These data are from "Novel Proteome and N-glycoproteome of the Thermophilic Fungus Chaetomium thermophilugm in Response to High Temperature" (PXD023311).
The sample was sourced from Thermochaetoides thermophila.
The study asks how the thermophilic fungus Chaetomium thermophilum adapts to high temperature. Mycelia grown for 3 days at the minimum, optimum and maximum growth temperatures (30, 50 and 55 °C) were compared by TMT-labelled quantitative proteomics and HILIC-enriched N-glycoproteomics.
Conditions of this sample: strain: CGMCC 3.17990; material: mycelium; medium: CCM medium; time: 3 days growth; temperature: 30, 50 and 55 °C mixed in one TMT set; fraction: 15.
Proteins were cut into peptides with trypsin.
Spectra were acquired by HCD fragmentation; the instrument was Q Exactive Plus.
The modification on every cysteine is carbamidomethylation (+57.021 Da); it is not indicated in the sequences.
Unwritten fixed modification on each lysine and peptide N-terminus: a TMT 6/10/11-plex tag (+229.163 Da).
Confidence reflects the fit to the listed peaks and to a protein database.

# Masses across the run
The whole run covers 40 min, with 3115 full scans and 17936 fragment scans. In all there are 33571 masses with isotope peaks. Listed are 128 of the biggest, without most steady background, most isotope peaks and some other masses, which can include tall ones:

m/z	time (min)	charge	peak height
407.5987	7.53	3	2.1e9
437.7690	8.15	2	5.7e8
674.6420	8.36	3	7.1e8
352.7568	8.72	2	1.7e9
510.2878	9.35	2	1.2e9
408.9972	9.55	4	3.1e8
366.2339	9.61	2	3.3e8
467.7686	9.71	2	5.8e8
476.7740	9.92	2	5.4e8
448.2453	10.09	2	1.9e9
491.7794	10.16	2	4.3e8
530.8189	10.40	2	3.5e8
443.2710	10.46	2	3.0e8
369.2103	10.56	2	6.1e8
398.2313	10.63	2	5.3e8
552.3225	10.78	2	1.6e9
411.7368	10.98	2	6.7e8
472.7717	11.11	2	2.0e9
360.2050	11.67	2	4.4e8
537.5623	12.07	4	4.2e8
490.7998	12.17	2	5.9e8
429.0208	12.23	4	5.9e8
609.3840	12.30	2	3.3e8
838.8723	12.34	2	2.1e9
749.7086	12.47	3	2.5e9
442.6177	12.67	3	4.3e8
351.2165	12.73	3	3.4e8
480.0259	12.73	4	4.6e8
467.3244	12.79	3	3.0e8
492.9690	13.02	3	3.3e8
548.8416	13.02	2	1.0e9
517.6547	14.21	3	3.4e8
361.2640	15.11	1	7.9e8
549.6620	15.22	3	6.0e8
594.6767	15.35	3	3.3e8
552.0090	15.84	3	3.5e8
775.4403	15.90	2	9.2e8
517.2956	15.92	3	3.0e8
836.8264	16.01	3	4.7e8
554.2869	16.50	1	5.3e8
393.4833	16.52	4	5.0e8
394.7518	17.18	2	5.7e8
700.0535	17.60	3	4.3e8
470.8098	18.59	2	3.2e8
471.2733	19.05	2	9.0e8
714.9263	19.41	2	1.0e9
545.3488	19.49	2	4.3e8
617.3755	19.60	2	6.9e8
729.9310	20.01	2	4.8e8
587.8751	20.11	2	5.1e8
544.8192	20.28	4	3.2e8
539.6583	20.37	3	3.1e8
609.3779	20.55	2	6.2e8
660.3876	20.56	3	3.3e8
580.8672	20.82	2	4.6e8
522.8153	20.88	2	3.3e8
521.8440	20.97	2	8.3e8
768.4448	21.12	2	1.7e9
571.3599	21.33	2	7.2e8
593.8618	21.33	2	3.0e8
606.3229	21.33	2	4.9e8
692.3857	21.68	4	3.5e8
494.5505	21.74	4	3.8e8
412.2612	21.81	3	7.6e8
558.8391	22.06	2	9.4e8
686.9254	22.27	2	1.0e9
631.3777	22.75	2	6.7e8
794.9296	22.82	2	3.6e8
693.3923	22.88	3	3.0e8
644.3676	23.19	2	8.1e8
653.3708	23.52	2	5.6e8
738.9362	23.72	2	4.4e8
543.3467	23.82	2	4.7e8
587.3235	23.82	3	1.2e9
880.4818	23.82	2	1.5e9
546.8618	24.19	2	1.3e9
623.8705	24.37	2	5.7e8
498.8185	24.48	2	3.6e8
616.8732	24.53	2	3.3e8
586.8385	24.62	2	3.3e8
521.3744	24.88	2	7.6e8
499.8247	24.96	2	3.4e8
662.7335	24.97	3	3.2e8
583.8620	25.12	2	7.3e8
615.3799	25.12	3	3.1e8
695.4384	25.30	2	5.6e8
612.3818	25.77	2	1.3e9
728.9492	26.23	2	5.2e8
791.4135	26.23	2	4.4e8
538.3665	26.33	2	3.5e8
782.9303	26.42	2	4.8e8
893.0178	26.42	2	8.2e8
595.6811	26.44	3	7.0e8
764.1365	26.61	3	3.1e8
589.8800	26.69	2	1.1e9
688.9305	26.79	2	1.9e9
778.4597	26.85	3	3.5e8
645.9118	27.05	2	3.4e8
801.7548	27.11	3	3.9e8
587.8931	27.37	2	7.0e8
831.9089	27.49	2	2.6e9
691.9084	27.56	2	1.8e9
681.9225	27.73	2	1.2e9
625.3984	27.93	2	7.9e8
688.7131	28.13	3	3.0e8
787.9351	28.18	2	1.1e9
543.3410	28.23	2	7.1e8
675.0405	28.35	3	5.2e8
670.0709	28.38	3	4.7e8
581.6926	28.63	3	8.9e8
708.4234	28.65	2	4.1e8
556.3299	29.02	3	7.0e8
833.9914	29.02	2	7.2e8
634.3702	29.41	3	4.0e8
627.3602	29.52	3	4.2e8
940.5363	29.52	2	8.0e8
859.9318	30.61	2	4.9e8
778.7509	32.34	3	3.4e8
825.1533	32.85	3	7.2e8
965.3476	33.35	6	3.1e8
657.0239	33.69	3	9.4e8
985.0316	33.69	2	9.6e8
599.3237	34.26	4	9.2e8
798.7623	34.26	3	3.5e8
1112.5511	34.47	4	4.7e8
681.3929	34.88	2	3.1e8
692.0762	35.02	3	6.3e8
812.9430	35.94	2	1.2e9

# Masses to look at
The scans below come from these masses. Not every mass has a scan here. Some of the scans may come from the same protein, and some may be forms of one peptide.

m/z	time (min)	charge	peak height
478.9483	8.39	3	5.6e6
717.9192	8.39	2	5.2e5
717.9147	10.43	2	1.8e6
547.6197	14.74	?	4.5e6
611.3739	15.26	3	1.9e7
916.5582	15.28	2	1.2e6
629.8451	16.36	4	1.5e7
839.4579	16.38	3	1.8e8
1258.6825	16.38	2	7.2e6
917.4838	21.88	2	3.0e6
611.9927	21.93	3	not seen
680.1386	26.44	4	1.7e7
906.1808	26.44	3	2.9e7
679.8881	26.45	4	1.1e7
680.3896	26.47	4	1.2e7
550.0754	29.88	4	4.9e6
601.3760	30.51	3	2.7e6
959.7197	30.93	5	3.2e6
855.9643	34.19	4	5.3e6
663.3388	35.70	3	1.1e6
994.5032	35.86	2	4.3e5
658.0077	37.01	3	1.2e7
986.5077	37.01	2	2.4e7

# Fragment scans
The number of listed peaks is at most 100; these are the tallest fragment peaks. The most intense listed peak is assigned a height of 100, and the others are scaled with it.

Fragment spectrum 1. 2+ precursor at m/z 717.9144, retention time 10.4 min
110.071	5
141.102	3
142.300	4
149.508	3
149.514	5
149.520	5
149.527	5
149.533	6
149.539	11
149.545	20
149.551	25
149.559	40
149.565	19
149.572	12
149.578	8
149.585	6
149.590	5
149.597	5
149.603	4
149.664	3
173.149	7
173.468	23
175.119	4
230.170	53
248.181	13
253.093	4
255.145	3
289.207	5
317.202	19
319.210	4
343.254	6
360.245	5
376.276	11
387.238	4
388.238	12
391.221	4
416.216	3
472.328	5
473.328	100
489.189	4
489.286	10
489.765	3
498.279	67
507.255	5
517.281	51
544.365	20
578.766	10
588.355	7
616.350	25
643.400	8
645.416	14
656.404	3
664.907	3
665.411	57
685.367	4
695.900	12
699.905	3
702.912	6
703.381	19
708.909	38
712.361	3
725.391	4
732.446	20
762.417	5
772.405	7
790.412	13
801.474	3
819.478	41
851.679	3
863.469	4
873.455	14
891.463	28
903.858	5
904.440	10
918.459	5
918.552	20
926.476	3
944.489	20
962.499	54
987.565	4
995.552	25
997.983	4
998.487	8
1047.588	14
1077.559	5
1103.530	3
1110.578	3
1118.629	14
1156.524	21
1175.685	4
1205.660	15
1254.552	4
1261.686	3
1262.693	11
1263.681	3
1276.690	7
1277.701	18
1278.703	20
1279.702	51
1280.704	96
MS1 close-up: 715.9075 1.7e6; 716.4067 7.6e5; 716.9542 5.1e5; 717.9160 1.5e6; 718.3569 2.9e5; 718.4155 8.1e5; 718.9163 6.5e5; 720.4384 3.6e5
What it could be:
  SAEVSSTAPK: 0.99
Protein: Uncharacterized protein (CTHT_0021640, G0S3L0, Chaetomium thermophilum)
Matched peaks: {"whole tag": 230.17, "a1": 289.21, "b1": 317.20, "a2": 360.25, "y1": 376.28, "b2": 388.24, "y2": 473.33, "a3": 489.29, "b3": 517.28, "y3": 544.37, "a4": 588.36, "b4": 616.35, "y4": 645.42, "b5-H2O": 685.37, "b5": 703.38, "prec-H2O(2+)": 708.91, "y5": 732.45, "a6": 762.42, "b6-H2O": 772.41, "b6": 790.41, "y6-H2O": 801.47, "y6": 819.48, "a7": 863.47, "b7-H2O": 873.46, "b7": 891.46, "y7": 918.55, "b8-H2O": 944.49, "b8": 962.50, "y8": 1047.59, "y9": 1118.63}

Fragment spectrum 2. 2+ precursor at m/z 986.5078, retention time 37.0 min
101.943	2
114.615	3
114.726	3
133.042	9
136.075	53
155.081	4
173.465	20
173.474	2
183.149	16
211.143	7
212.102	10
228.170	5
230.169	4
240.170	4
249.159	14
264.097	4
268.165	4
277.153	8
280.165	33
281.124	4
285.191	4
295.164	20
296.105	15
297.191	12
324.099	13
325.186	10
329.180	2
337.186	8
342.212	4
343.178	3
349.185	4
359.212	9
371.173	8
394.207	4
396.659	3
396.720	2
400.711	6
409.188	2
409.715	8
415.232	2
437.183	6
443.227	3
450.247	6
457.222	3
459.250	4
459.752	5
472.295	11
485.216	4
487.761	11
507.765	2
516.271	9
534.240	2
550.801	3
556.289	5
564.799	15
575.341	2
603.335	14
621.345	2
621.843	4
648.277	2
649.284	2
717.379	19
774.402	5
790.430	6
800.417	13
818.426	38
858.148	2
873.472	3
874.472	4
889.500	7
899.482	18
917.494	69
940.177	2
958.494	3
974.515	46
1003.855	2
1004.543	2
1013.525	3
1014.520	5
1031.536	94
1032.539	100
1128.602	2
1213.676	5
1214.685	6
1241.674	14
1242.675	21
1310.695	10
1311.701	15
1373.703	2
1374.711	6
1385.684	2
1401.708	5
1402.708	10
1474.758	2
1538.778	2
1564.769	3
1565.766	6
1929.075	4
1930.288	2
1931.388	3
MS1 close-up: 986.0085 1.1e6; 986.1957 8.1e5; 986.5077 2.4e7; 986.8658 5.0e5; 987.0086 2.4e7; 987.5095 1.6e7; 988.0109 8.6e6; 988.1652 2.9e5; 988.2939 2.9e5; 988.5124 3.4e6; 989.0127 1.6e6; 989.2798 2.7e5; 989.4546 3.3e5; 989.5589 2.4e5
What it could be:
  ELMNTVGGPLCYIYI: 0.99
Protein: Tyrosinase copper-binding domain-containing protein (CTHT_0018720, G0S2W4, Chaetomium thermophilum)
Matched peaks: {"imm. C(cam)": 133.04, "imm. Y": 136.08, "int GP": 155.08, "int PL-CO": 183.15, "int PL": 211.14, "int GGP": 212.10, "whole tag": 230.17, "int GPL": 268.17, "y2-H2O": 277.15, "y2": 295.16, "int CY-CO": 296.11, "int CY": 324.10, "int GGPL": 325.19, "b1": 359.21, "int PLC": 371.17, "int LCY": 437.18, "b2": 472.30, "int PLCY": 534.24, "a3": 575.34, "b3": 603.34, "b4": 717.38, "a5": 790.43, "b5-H2O": 800.42, "b5": 818.43, "a6": 889.50, "b6-H2O": 899.48, "b6": 917.49, "b7": 974.52, "b8-H2O": 1013.53, "b8": 1031.54, "b8 M+1": 1032.54, "a10": 1213.68, "a10 M+1": 1214.69, "b10": 1241.67, "b10 M+1": 1242.68, "a11": 1373.70, "b11": 1401.71, "b12": 1564.77}

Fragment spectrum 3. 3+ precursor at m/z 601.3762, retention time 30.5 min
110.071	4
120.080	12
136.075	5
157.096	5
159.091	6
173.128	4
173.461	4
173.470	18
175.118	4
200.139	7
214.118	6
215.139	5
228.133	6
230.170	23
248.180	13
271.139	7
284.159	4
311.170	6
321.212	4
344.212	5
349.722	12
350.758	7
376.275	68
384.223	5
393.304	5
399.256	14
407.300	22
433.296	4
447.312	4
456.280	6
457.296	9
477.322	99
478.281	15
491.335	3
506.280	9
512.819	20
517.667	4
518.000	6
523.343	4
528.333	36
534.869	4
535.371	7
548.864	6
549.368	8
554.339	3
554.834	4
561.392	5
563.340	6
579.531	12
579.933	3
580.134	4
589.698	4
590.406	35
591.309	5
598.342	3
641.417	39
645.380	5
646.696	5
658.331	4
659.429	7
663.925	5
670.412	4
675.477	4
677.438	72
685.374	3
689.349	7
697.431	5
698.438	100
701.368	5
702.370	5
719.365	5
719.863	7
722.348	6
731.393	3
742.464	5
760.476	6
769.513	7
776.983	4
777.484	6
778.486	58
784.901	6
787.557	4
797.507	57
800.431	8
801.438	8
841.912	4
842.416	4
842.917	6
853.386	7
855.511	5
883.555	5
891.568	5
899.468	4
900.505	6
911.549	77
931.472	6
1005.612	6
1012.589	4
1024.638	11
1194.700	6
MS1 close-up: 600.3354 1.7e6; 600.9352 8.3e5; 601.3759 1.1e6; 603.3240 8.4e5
What it could be:
  NIALGVNLTSLTK: 0.99
Protein: Proliferating cell nuclear antigen (CTHT_0061010, G0SF70, Chaetomium thermophilum)
Matched peaks: {"int GV": 157.10, "int NL-CO": 200.14, "int VN": 214.12, "int LT": 215.14, "int NL": 228.13, "whole tag": 230.17, "int GVN": 271.14, "b1": 344.21, "y1": 376.28, "int LGVN": 384.22, "b2": 457.30, "y2": 477.32, "b3": 528.33, "y3": 590.41, "b4": 641.42, "y4-H2O": 659.43, "y4": 677.44, "b5": 698.44, "y5-H2O": 760.48, "a6": 769.51, "y5": 778.49, "b6": 797.51, "a7": 883.56, "y6": 891.57, "b7": 911.55, "y7": 1005.61, "b8": 1024.64, "b10-H2O": 1194.70}

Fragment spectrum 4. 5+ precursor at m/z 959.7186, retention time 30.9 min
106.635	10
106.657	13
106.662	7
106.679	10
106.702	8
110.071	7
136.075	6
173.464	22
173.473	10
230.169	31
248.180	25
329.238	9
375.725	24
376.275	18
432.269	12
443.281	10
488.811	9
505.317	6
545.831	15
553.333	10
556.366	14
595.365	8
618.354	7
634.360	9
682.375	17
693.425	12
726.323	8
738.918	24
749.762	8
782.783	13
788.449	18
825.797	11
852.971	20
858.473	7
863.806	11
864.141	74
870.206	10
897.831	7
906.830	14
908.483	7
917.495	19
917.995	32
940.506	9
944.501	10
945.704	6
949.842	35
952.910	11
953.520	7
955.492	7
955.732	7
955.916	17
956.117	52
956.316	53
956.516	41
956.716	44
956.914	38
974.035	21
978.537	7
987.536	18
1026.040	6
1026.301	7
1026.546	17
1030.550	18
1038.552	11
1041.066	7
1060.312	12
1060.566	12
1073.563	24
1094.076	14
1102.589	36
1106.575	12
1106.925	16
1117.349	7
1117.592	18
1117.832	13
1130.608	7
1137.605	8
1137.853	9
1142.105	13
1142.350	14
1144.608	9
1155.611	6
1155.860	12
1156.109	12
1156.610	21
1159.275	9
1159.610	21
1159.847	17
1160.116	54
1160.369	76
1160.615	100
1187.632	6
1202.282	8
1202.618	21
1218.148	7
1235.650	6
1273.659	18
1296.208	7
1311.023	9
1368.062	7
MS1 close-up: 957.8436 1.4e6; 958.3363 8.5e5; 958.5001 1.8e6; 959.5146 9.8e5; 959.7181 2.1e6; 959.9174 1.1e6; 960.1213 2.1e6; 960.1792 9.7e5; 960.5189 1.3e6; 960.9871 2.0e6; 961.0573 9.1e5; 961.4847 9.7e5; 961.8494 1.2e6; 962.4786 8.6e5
What it could be: unidentified

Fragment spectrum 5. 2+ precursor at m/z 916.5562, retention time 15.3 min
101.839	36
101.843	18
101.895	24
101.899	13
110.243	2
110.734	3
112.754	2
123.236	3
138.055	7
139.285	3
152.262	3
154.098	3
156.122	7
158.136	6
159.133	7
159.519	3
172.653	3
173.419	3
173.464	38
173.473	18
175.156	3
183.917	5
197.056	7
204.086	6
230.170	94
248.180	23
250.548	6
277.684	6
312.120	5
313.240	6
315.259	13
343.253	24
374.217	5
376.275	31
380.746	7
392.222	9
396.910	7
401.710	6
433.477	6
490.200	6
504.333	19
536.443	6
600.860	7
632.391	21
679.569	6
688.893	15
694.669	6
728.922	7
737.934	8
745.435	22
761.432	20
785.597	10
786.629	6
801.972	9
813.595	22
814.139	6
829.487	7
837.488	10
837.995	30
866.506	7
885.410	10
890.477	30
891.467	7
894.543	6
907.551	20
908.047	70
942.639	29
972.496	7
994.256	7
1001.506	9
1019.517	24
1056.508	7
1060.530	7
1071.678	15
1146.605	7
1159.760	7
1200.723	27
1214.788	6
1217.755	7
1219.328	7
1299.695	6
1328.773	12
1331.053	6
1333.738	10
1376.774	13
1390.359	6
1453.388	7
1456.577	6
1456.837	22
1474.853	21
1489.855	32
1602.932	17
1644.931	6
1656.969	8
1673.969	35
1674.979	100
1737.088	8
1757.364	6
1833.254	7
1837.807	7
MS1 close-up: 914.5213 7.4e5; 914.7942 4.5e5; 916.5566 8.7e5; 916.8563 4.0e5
What it could be:
  ILKEEEQQK: 0.99
Protein: Acylglycerone-phosphate reductase-like protein (CTHT_0037250, G0S7W7, Chaetomium thermophilum)
Matched peaks: {"whole tag": 230.17, "a1": 315.26, "b1": 343.25, "y1": 376.28, "y2": 504.33, "b6(2+)": 600.86, "y3": 632.39, "y7(2+)": 688.89, "b8(2+)": 728.92, "y8(2+)": 745.44, "y4": 761.43, "a3": 785.60, "b3": 813.60, "y5": 890.48, "prec-H2O(2+)": 907.55, "prec-NH3(2+)": 908.05, "b4": 942.64, "y6-H2O": 1001.51, "y6": 1019.52, "b5": 1071.68, "b6": 1200.72, "b7": 1328.77, "y7": 1376.77, "b8": 1456.84, "y8": 1489.86}

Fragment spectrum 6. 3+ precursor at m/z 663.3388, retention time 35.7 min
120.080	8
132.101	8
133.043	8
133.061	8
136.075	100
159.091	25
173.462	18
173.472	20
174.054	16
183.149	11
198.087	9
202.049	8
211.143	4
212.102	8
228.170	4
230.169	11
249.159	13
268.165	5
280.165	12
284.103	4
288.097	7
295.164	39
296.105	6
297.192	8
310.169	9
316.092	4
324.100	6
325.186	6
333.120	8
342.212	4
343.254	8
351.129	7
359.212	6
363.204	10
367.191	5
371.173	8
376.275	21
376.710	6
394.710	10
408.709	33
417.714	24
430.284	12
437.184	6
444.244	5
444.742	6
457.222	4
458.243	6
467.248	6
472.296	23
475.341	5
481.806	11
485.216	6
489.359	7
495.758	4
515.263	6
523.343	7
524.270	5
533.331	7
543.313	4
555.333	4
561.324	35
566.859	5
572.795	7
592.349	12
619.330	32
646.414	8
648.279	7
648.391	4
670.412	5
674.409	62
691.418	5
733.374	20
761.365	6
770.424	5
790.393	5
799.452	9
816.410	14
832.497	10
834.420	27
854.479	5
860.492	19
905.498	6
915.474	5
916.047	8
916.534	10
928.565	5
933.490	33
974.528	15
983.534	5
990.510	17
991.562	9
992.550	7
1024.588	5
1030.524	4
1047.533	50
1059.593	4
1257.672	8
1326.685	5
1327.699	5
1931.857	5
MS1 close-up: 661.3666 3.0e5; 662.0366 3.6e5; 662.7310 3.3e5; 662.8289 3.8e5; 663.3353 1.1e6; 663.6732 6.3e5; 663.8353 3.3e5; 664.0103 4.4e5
Against scan 2, this peptide measures about 15.99 Da heavier. Shared peaks include scan 2's b1, b2 and y2. Moved by the same mass: scan 2's b3 to 619.33, b4 to 733.37, b5 to 834.42, b6 to 933.49, b7 to 990.51.
What it could be:
  ELM[Oxidation]NTVGGPLCYIYI: 0.99
Protein: Tyrosinase copper-binding domain-containing protein (CTHT_0018720, G0S2W4, Chaetomium thermophilum)
Matched peaks: {"y1": 132.10, "imm. C(cam)": 133.04, "imm. Y": 136.08, "int GGP": 212.10, "whole tag": 230.17, "int GPL": 268.17, "y2": 295.16, "int GGPL": 325.19, "b1": 359.21, "int PLC": 371.17, "int LCY": 437.18, "b2": 472.30, "b3-CH4SO": 555.33, "b3": 619.33, "b4": 733.37, "b5-CH4SO": 770.42, "b5-H2O": 816.41, "b5": 834.42, "a6": 905.50, "b6-H2O": 915.47, "b6": 933.49, "b8-CH4SO": 983.53, "b7": 990.51, "b8": 1047.53, "b10": 1257.67}

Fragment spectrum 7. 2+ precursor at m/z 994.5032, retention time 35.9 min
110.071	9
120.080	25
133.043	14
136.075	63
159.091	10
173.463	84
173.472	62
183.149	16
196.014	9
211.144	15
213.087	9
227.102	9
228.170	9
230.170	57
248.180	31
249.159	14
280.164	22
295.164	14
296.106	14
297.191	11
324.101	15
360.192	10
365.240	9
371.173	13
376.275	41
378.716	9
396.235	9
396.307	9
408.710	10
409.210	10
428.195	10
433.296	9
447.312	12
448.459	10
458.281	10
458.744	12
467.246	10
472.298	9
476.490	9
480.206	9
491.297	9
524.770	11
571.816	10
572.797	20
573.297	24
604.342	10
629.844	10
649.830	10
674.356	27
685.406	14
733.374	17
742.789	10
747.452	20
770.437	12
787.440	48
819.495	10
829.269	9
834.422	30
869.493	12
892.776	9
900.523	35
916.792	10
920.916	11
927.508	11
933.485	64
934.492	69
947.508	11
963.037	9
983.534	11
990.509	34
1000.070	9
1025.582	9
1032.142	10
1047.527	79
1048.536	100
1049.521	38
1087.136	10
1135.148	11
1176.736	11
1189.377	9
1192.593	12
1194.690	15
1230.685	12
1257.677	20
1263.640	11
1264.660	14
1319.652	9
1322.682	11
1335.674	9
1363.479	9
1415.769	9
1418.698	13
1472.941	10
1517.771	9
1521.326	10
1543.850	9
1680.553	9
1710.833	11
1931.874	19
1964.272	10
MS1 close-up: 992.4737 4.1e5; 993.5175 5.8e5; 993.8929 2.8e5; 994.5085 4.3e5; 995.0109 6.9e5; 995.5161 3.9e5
Same neutral mass as scan 6, in a different charge state and at about the same time. The peaks in common include scan 6's b2, b4, b5, b6, b7, b8, b10 and y2.
What it could be:
  ELM[Oxidation]NTVGGPLCYIYI: 0.99
Protein: Tyrosinase copper-binding domain-containing protein (CTHT_0018720, G0S2W4, Chaetomium thermophilum)
Matched peaks: {"imm. C(cam)": 133.04, "imm. Y": 136.08, "whole tag": 230.17, "y2": 295.16, "b2": 472.30, "b4": 733.37, "b5": 834.42, "b6-CH4SO": 869.49, "b6": 933.49, "b6 M+1": 934.49, "b8-CH4SO": 983.53, "b7": 990.51, "b8": 1047.53, "b8 M+1": 1048.54, "b10": 1257.68}

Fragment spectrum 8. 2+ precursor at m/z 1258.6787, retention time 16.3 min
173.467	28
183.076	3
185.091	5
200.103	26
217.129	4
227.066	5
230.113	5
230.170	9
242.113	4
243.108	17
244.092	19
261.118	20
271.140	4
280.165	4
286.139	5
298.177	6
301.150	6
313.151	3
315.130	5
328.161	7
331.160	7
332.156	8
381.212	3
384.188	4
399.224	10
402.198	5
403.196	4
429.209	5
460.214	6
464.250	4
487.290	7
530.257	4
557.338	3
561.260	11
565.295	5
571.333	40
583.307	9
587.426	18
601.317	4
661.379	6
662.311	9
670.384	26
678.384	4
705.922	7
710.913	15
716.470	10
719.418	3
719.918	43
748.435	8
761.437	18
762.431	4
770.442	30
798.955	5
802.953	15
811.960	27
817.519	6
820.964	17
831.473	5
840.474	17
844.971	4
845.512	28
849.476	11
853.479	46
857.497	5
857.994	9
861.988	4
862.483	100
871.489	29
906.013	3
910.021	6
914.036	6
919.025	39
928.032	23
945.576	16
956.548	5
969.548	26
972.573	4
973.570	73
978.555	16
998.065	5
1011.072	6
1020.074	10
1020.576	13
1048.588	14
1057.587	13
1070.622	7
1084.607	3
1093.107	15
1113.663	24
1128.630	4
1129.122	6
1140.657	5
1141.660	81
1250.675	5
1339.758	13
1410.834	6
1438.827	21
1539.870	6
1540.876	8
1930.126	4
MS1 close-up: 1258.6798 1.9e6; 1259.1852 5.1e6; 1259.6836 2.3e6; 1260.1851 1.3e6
What it could be:
  KEEQPAPTVTTTITTGAAQN: 0.99
Protein: Uncharacterized protein (CTHT_0021640, G0S3L0, Chaetomium thermophilum)
Matched peaks: {"int AQ": 200.10, "int TGA": 230.11, "whole tag": 230.17, "y2-H2O": 243.11, "y2-NH3": 244.09, "y2": 261.12, "int AAQ": 271.14, "int PTV-H2O": 280.17, "int PTV": 298.18, "int TGAA": 301.15, "y3-NH3": 315.13, "int GAAQ": 328.16, "int TTGA": 331.16, "y3": 332.16, "int PTVT": 399.22, "y4": 403.20, "y5": 460.21, "y6": 561.26, "b1": 587.43, "int PTVTTT": 601.32, "y7": 662.31, "b2": 716.47, "b10-H2O(2+)": 761.44, "b10(2+)": 770.44, "b11-H2O(2+)": 811.96, "a3": 817.52, "b11(2+)": 820.96, "b3": 845.51, "b12-H2O(2+)": 862.48, "b12(2+)": 871.49, "b13-H2O(2+)": 919.03, "b13(2+)": 928.03, "a4": 945.58, "b4-NH3": 956.55, "b14-H2O(2+)": 969.55, "b4": 973.57, "b14(2+)": 978.56, "b15-H2O(2+)": 1020.07, "b15-H2O(2+) M+1": 1020.58, "b16-H2O(2+)": 1048.59, "b16(2+)": 1057.59, "b5": 1070.62, "b17(2+)": 1093.11, "a6": 1113.66, "b18(2+)": 1128.63, "b18(2+) M+1": 1129.12, "b6": 1141.66, "b8": 1339.76, "a9": 1410.83, "b9": 1438.83, "b10": 1539.87, "b10 M+1": 1540.88}

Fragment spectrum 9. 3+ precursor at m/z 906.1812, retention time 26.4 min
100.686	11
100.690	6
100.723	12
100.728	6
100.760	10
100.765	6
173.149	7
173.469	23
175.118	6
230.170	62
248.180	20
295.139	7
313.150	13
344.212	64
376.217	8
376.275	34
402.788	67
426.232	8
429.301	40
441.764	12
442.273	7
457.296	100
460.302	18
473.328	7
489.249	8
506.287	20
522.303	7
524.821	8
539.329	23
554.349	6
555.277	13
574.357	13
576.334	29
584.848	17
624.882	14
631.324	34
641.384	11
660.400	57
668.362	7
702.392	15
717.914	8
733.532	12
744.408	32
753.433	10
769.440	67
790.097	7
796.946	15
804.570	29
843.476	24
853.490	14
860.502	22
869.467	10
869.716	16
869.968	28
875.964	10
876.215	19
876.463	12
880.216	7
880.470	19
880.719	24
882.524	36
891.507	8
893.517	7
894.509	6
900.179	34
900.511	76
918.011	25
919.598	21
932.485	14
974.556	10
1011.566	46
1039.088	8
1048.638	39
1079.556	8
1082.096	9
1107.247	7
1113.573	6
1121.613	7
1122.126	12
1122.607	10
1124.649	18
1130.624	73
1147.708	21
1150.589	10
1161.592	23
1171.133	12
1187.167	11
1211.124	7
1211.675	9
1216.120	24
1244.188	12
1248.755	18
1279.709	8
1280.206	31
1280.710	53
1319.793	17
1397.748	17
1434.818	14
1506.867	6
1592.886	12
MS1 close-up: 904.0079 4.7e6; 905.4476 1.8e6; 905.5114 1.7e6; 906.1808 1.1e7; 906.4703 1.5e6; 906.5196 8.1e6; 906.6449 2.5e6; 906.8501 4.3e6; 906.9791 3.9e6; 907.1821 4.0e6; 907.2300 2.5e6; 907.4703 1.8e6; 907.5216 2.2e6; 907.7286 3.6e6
What it could be:
  NLPSQIELSADATVEDAKK: 0.99
Protein: very-long-chain enoyl-CoA reductase (CTHT_0001860, G0RZ65, Chaetomium thermophilum)
Matched peaks: {"whole tag": 230.17, "int PSQ-H2O": 295.14, "int PSQ": 313.15, "b1": 344.21, "y1": 376.28, "y3(2+)": 402.79, "int LPSQ": 426.23, "a2": 429.30, "b2": 457.30, "y4(2+)": 460.30, "y5(2+)": 524.82, "b3": 554.35, "int PSQIE": 555.28, "y6(2+)": 574.36, "y7(2+)": 624.88, "b4": 641.38, "y8(2+)": 660.40, "int PSQIEL": 668.36, "y9(2+)": 717.91, "y2": 733.53, "y10(2+)": 753.43, "b5": 769.44, "y11(2+)": 796.95, "y3": 804.57, "y12(2+)": 853.49, "b6": 882.52, "prec-H2O(3+)": 900.18, "prec-NH3(3+)": 900.51, "y13(2+)": 918.01, "y4": 919.60, "y14(2+)": 974.56, "b7": 1011.57, "y5": 1048.64, "y16(2+)": 1082.10, "y17-H2O(2+)": 1121.61, "b8": 1124.65, "y17(2+)": 1130.62, "y6": 1147.71, "b18(2+)": 1171.13, "y18(2+)": 1187.17, "b9": 1211.68, "y7": 1248.76, "y8": 1319.79, "b11": 1397.75, "y9": 1434.82, "y11": 1592.89}

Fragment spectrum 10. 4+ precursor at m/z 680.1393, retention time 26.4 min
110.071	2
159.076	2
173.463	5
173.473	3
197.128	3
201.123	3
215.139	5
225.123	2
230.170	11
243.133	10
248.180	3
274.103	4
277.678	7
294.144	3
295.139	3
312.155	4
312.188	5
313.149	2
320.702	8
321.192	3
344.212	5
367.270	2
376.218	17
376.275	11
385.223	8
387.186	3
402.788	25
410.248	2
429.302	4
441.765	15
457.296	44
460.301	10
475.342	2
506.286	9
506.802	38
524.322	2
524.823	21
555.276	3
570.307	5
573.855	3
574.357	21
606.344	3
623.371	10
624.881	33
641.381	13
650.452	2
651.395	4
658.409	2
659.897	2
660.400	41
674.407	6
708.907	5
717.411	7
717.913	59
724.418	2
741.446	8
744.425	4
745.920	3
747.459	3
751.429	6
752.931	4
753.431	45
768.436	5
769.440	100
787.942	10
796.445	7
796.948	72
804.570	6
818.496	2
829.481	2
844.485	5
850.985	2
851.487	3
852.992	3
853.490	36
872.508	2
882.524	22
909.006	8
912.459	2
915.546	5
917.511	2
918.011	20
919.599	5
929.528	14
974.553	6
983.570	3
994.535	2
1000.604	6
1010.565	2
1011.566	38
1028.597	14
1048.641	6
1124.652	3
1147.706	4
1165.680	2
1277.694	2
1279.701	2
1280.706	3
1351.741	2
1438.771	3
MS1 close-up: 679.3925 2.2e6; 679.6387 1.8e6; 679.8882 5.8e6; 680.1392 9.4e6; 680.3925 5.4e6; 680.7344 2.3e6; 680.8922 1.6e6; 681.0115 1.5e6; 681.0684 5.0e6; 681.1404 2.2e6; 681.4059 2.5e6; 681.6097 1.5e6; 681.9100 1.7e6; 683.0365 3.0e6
What it could be:
  NLPSQIELSADATVEDAKK with an M+1 precursor: 0.99
Protein: very-long-chain enoyl-CoA reductase (CTHT_0001860, G0RZ65, Chaetomium thermophilum)
Matched peaks: {"int SA": 159.08, "int LS": 201.12, "int IE-CO": 215.14, "int IE-H2O": 225.12, "whole tag": 230.17, "int IE": 243.13, "int SAD": 274.10, "int PSQ-H2O": 295.14, "int PSQ": 313.15, "b1": 344.21, "y2(2+)": 367.27, "y1": 376.28, "int LSAD": 387.19, "y3(2+)": 402.79, "a2": 429.30, "b2": 457.30, "y4(2+)": 460.30, "y5(2+)": 524.82, "int PSQIE": 555.28, "y6(2+)": 574.36, "b4-H2O": 623.37, "y7(2+)": 624.88, "b4": 641.38, "y8-H2O(2+)": 651.40, "y8(2+)": 660.40, "y9-H2O(2+)": 708.91, "y9(2+)": 717.91, "a5": 741.45, "y10-H2O(2+)": 744.43, "b5-H2O": 751.43, "y10(2+)": 753.43, "b5": 769.44, "y11-H2O(2+)": 787.94, "y11(2+)": 796.95, "y3": 804.57, "y12-H2O(2+)": 844.49, "y12(2+)": 853.49, "b6": 882.52, "y13-H2O(2+)": 909.01, "y13(2+)": 918.01, "y4": 919.60, "y14(2+)": 974.55, "a7": 983.57, "b7-NH3": 994.54, "b7": 1011.57, "y5": 1048.64, "b8": 1124.65, "y6": 1147.71}

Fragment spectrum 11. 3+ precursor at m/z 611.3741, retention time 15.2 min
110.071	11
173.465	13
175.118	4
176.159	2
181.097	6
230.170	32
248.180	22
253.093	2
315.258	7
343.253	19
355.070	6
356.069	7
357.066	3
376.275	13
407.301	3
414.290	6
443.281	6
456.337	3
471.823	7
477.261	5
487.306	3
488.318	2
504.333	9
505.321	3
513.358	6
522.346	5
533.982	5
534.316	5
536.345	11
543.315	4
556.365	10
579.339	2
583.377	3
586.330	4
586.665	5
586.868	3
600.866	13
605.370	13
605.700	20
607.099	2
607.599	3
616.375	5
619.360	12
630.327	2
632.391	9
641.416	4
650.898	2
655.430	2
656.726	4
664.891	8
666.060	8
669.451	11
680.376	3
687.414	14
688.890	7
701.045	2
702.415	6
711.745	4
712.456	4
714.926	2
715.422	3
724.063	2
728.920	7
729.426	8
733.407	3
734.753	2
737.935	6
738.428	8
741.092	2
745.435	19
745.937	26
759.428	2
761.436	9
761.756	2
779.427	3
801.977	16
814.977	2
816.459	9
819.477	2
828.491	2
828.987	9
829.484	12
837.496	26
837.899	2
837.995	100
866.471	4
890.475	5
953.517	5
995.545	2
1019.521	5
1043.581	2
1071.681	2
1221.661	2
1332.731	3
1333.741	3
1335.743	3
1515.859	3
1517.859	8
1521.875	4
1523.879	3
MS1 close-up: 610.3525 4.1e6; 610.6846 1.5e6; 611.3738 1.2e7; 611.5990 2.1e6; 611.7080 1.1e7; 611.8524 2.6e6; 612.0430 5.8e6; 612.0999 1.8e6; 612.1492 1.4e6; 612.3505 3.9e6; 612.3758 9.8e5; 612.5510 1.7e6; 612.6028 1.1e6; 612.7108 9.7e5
Same neutral mass as scan 5, at another charge and at about the same time. Shared peaks include scan 5's y1, y2, y3, y4, y5, y6, y7(2+) and y8(2+).
What it could be:
  ILKEEEQQK: 0.99
Protein: Acylglycerone-phosphate reductase-like protein (CTHT_0037250, G0S7W7, Chaetomium thermophilum)
Matched peaks: {"whole tag": 230.17, "a1": 315.26, "b1": 343.25, "y1": 376.28, "b3(2+)": 407.30, "b2": 456.34, "b4(2+)": 471.82, "y2-NH3": 487.31, "y2": 504.33, "b5(2+)": 536.35, "b6(2+)": 600.87, "prec-H2O(3+)": 605.37, "prec-NH3(3+)": 605.70, "y3": 632.39, "b7(2+)": 664.89, "y7-NH3(2+)": 680.38, "y7(2+)": 688.89, "b8(2+)": 728.92, "b8(2+) M+1": 729.43, "y8(2+)": 745.44, "y8(2+) M+1": 745.94, "y4": 761.44, "y5": 890.48, "y6": 1019.52, "b5": 1071.68}

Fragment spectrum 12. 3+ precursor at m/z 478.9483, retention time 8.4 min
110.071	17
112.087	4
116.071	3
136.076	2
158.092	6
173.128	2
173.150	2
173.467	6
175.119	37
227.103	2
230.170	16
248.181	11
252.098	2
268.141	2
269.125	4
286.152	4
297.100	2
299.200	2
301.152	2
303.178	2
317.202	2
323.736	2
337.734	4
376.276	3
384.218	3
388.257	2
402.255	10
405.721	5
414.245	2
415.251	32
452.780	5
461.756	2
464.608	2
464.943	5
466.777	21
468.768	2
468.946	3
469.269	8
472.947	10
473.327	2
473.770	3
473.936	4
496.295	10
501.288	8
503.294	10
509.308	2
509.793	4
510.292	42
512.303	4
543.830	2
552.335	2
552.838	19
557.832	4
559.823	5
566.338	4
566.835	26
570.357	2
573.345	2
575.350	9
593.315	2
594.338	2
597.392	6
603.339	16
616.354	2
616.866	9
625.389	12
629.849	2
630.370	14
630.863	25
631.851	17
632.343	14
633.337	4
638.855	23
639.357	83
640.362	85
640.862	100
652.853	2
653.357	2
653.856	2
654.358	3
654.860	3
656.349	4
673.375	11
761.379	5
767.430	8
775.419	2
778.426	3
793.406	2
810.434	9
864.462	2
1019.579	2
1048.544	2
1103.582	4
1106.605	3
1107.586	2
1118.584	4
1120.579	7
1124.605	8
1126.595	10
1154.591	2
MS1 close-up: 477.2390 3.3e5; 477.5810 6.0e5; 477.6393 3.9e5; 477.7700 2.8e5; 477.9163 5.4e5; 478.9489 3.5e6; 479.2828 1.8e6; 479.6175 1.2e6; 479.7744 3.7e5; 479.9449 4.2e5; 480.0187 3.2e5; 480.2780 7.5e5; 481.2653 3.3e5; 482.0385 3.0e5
What it could be:
  SKEESLQR: 0.99
Protein: Exosome complex exonuclease rrp6-like protein (CTHT_0016380, G0S289, Chaetomium thermophilum)
Matched peaks: {"imm. R-NH3": 112.09, "y1-NH3": 158.09, "y1": 175.12, "whole tag": 230.17, "y2-NH3": 286.15, "y2": 303.18, "b1": 317.20, "b2(2+)": 337.73, "b3(2+)": 402.26, "b4(2+)": 466.78, "prec-H2O(3+)": 472.95, "b5-H2O(2+)": 501.29, "y4": 503.29, "b5(2+)": 510.29, "b6-H2O(2+)": 557.83, "y7(2+)": 559.82, "b6(2+)": 566.84, "int KEE": 616.35, "b7(2+)": 630.86, "y5": 632.34, "y6": 761.38, "b5": 1019.58}

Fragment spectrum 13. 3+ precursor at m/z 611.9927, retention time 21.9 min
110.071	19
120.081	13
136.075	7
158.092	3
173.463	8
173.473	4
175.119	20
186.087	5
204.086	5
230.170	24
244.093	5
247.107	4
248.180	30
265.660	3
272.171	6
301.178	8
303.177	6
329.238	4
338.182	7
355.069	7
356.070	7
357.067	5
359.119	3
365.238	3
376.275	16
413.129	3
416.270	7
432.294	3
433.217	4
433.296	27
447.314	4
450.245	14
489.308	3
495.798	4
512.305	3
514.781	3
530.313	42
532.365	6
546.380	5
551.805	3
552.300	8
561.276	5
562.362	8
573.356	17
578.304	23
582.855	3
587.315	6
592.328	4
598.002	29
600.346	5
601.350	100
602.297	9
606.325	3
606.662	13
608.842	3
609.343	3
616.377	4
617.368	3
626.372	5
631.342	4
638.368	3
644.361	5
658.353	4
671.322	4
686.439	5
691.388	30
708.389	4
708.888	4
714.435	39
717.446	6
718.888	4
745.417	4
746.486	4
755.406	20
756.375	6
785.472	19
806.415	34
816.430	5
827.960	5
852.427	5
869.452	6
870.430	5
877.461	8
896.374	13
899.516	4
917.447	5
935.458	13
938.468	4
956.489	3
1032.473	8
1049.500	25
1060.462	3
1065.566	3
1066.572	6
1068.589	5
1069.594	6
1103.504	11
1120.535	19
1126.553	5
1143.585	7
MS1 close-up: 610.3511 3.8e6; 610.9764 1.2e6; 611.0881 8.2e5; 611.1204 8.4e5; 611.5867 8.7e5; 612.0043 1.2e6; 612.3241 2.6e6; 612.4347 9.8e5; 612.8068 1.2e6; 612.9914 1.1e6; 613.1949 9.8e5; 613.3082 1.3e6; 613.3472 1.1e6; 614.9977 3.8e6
What it could be:
  SVNALANEDIQFQR: 0.98
Protein: Exosome complex exonuclease rrp6-like protein (CTHT_0016380, G0S289, Chaetomium thermophilum)
Matched peaks: {"imm. F": 120.08, "y1-NH3": 158.09, "y1": 175.12, "int NA": 186.09, "whole tag": 230.17, "int NE": 244.09, "y2": 303.18, "int NED": 359.12, "b2": 416.27, "y3-NH3": 433.22, "y3": 450.25, "b3-H2O": 512.31, "b3": 530.31, "y4-NH3": 561.28, "a4": 573.36, "y4": 578.30, "b4": 601.35, "a5": 686.44, "y5": 691.39, "b5": 714.44, "b6": 785.47, "y6": 806.42, "b7": 899.52, "y7-H2O": 917.45, "y7": 935.46, "y8-NH3": 1032.47, "y8": 1049.50, "y9-NH3": 1103.50, "y9": 1120.54, "b9-NH3": 1126.55, "b9": 1143.59}

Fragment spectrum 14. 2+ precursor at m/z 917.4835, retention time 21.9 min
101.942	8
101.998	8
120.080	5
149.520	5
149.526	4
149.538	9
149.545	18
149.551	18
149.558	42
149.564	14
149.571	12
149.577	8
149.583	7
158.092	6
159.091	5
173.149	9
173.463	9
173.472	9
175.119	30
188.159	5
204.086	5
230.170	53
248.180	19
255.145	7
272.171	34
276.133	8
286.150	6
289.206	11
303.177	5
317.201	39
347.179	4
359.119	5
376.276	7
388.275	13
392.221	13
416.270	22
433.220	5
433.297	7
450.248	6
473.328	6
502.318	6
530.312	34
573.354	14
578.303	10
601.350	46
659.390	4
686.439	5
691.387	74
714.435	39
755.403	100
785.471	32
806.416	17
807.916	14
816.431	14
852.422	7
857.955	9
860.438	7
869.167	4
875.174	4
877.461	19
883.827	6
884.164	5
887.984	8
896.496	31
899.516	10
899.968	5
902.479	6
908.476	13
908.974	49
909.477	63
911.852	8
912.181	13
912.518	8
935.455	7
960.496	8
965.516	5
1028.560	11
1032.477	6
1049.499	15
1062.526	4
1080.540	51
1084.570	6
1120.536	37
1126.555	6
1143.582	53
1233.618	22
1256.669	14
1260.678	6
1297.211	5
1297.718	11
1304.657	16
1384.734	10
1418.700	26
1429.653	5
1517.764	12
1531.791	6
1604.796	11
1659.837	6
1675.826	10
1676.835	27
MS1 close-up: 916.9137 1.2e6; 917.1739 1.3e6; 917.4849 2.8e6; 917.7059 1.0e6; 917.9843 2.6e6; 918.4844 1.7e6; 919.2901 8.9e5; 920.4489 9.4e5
Same neutral mass as scan 13, in a different charge state and at about the same time. Recurring here: that scan's y2, y3, y4, y5, y6, y7, y8 and y9.
What it could be:
  SVNALANEDIQFQR: 0.99
Protein: Exosome complex exonuclease rrp6-like protein (CTHT_0016380, G0S289, Chaetomium thermophilum)
Matched peaks: {"imm. F": 120.08, "y1-NH3": 158.09, "y1": 175.12, "whole tag": 230.17, "int QF": 276.13, "y2-NH3": 286.15, "a1": 289.21, "y2": 303.18, "b1": 317.20, "int NED": 359.12, "a2": 388.28, "b2": 416.27, "y3-NH3": 433.22, "y3": 450.25, "a3": 502.32, "b3": 530.31, "a4": 573.35, "y4": 578.30, "b4": 601.35, "a5": 686.44, "y5": 691.39, "b5": 714.44, "b6": 785.47, "y6": 806.42, "b7": 899.52, "prec-H2O(2+)": 908.48, "prec-NH3(2+)": 908.97, "prec-NH3(2+) M+1": 909.48, "y7": 935.46, "b8": 1028.56, "y8-NH3": 1032.48, "y8": 1049.50, "y9": 1120.54, "b9-NH3": 1126.56, "b9": 1143.58, "y10": 1233.62, "b10": 1256.67, "y11": 1304.66, "b11": 1384.73, "y12": 1418.70, "y13": 1517.76, "b12": 1531.79, "b13": 1659.84}

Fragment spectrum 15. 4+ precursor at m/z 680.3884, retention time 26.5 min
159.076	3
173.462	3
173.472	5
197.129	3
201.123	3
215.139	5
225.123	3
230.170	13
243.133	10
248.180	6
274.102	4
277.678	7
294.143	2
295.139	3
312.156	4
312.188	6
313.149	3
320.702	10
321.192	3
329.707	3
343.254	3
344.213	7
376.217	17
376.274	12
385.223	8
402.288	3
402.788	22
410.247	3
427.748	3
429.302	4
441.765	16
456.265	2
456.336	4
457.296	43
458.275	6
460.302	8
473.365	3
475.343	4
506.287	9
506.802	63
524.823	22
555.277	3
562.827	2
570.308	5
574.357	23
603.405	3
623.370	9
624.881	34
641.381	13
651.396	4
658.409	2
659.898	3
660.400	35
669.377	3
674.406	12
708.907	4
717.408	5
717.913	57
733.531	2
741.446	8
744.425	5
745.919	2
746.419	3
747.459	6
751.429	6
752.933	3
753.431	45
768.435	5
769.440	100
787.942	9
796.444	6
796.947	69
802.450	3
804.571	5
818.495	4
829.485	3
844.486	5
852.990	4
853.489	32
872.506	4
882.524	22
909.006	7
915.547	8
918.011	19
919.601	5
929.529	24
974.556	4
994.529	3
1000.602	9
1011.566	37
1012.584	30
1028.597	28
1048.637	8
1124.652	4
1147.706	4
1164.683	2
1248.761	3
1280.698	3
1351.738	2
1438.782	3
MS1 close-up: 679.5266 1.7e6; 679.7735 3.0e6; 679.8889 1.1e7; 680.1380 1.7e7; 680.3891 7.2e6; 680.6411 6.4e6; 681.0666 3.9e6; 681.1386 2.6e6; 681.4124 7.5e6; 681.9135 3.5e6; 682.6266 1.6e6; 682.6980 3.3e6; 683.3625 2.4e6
What it could be:
  NLPSQIELSADATVEDAKK with an M+2 precursor: 0.99
Protein: very-long-chain enoyl-CoA reductase (CTHT_0001860, G0RZ65, Chaetomium thermophilum)
Matched peaks: {"int SA": 159.08, "int LS": 201.12, "int IE-CO": 215.14, "int IE-H2O": 225.12, "whole tag": 230.17, "int IE": 243.13, "int SAD": 274.10, "int PSQ-H2O": 295.14, "int PSQ": 313.15, "b1": 344.21, "y1": 376.27, "y3(2+)": 402.79, "a2": 429.30, "b2": 457.30, "y4(2+)": 460.30, "y5(2+)": 524.82, "int PSQIE": 555.28, "y6(2+)": 574.36, "b4-H2O": 623.37, "y7(2+)": 624.88, "b4": 641.38, "y8-H2O(2+)": 651.40, "y8(2+)": 660.40, "y9-H2O(2+)": 708.91, "y9(2+)": 717.91, "y2": 733.53, "a5": 741.45, "y10-H2O(2+)": 744.43, "b5-H2O": 751.43, "y10(2+)": 753.43, "b5": 769.44, "y11-H2O(2+)": 787.94, "y11(2+)": 796.95, "y3": 804.57, "y12-H2O(2+)": 844.49, "y12(2+)": 853.49, "b6": 882.52, "y13-H2O(2+)": 909.01, "y13(2+)": 918.01, "y4": 919.60, "y14(2+)": 974.56, "b7": 1011.57, "y5": 1048.64, "b8": 1124.65, "y6": 1147.71, "y7": 1248.76}

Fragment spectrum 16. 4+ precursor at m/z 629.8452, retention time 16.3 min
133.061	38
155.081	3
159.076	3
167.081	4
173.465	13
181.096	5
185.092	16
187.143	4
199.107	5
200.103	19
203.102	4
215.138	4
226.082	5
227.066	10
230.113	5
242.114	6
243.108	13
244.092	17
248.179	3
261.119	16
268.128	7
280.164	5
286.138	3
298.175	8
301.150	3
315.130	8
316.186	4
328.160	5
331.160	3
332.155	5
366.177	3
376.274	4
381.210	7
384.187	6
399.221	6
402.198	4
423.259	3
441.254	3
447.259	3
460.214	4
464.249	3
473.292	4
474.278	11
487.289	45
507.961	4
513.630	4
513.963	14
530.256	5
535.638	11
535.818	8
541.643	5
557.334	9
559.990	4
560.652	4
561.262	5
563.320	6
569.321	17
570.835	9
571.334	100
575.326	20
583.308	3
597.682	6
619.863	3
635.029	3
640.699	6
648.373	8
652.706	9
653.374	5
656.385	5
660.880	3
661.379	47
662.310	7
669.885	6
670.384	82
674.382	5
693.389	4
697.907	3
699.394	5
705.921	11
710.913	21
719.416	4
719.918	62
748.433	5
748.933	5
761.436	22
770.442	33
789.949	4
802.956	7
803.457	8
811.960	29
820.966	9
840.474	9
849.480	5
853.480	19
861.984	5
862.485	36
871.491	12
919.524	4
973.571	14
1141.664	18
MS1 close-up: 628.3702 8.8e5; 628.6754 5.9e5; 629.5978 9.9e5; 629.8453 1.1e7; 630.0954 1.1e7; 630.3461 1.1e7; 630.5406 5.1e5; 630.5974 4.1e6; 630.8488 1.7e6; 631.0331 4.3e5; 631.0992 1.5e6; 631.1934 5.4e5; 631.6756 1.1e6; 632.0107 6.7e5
Same neutral mass as scan 8, at another charge and at about the same time. Shared peaks include scan 8's b10(2+), b11(2+), b12(2+), y2, y3, y5, y6 and y7.
What it could be:
  KEEQPAPTVTTTITTGAAQN: 0.99
Protein: Uncharacterized protein (CTHT_0021640, G0S3L0, Chaetomium thermophilum)
Matched peaks: {"y1": 133.06, "int TG": 159.08, "int PT-H2O": 181.10, "int TT-H2O": 185.09, "int TI-CO": 187.14, "int PT": 199.11, "int AQ": 200.10, "int TT": 203.10, "int TI": 215.14, "int TGA": 230.11, "y2-H2O": 243.11, "y2-NH3": 244.09, "y2": 261.12, "int PTV-H2O": 280.16, "int PTV": 298.18, "int TGAA": 301.15, "y3-NH3": 315.13, "int TTI": 316.19, "int GAAQ": 328.16, "int TTGA": 331.16, "y3": 332.16, "int PTVT": 399.22, "b3(2+)": 423.26, "y5": 460.21, "b4(2+)": 487.29, "b5(2+)": 535.82, "y6": 561.26, "b6(2+)": 571.33, "b7(2+)": 619.86, "b8-H2O(2+)": 661.38, "y7": 662.31, "b8(2+)": 670.38, "b9-H2O(2+)": 710.91, "b9(2+)": 719.92, "b10-H2O(2+)": 761.44, "b10(2+)": 770.44, "b11-H2O(2+)": 811.96, "b11(2+)": 820.97, "b12-H2O(2+)": 862.49, "b12(2+)": 871.49, "b13-NH3(2+)": 919.52, "b4": 973.57, "b6": 1141.66}

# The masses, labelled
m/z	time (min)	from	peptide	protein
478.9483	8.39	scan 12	SKEESLQR	Exosome complex exonuclease rrp6-like protein (G0S289)
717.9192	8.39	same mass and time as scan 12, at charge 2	SKEESLQR	Exosome complex exonuclease rrp6-like protein (G0S289)
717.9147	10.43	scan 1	SAEVSSTAPK	Uncharacterized protein (G0S3L0)
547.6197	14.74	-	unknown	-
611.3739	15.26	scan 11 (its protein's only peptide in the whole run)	ILKEEEQQK	Acylglycerone-phosphate reductase-like protein (G0S7W7) (rests on one peptide)
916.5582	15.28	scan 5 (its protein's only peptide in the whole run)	ILKEEEQQK	Acylglycerone-phosphate reductase-like protein (G0S7W7) (rests on one peptide)
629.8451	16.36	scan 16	KEEQPAPTVTTTITTGAAQN	Uncharacterized protein (G0S3L0)
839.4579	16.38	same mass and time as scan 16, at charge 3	KEEQPAPTVTTTITTGAAQN	Uncharacterized protein (G0S3L0)
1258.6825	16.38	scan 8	KEEQPAPTVTTTITTGAAQN	Uncharacterized protein (G0S3L0)
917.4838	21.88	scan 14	SVNALANEDIQFQR	Exosome complex exonuclease rrp6-like protein (G0S289)
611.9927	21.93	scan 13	SVNALANEDIQFQR	Exosome complex exonuclease rrp6-like protein (G0S289)
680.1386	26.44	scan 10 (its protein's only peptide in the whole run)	NLPSQIELSADATVEDAKK with an M+1 precursor	very-long-chain enoyl-CoA reductase (G0RZ65) (rests on one peptide)
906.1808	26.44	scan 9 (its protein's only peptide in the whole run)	NLPSQIELSADATVEDAKK	very-long-chain enoyl-CoA reductase (G0RZ65) (rests on one peptide)
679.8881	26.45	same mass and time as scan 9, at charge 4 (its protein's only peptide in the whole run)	NLPSQIELSADATVEDAKK	very-long-chain enoyl-CoA reductase (G0RZ65) (rests on one peptide)
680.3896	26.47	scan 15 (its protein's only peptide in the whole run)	NLPSQIELSADATVEDAKK with an M+2 precursor	very-long-chain enoyl-CoA reductase (G0RZ65) (rests on one peptide)
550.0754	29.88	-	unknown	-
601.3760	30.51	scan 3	NIALGVNLTSLTK	CTHT_0061010
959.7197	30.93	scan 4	unknown	-
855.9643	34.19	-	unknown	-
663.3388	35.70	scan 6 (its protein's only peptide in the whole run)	ELM[Oxidation]NTVGGPLCYIYI	Tyrosinase copper-binding domain-containing protein (G0S2W4) (rests on one peptide)
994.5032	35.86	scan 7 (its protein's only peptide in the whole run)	ELM[Oxidation]NTVGGPLCYIYI	Tyrosinase copper-binding domain-containing protein (G0S2W4) (rests on one peptide)
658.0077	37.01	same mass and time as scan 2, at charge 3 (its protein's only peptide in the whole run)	ELMNTVGGPLCYIYI	Tyrosinase copper-binding domain-containing protein (G0S2W4) (rests on one peptide)
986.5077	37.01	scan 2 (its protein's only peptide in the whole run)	ELMNTVGGPLCYIYI	Tyrosinase copper-binding domain-containing protein (G0S2W4) (rests on one peptide)

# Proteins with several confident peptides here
- Scans 1, 8 and 16: 2 peptides of Uncharacterized protein (CTHT_0021640, G0S3L0, Chaetomium thermophilum). These scans cover residues 2-11 and 149-168 of its 168 residues.
- Scans 12, 13 and 14: 2 peptides of Exosome complex exonuclease rrp6-like protein (CTHT_0016380, G0S289, Chaetomium thermophilum). These scans cover residues 26-39 and 418-425 of its 859 residues.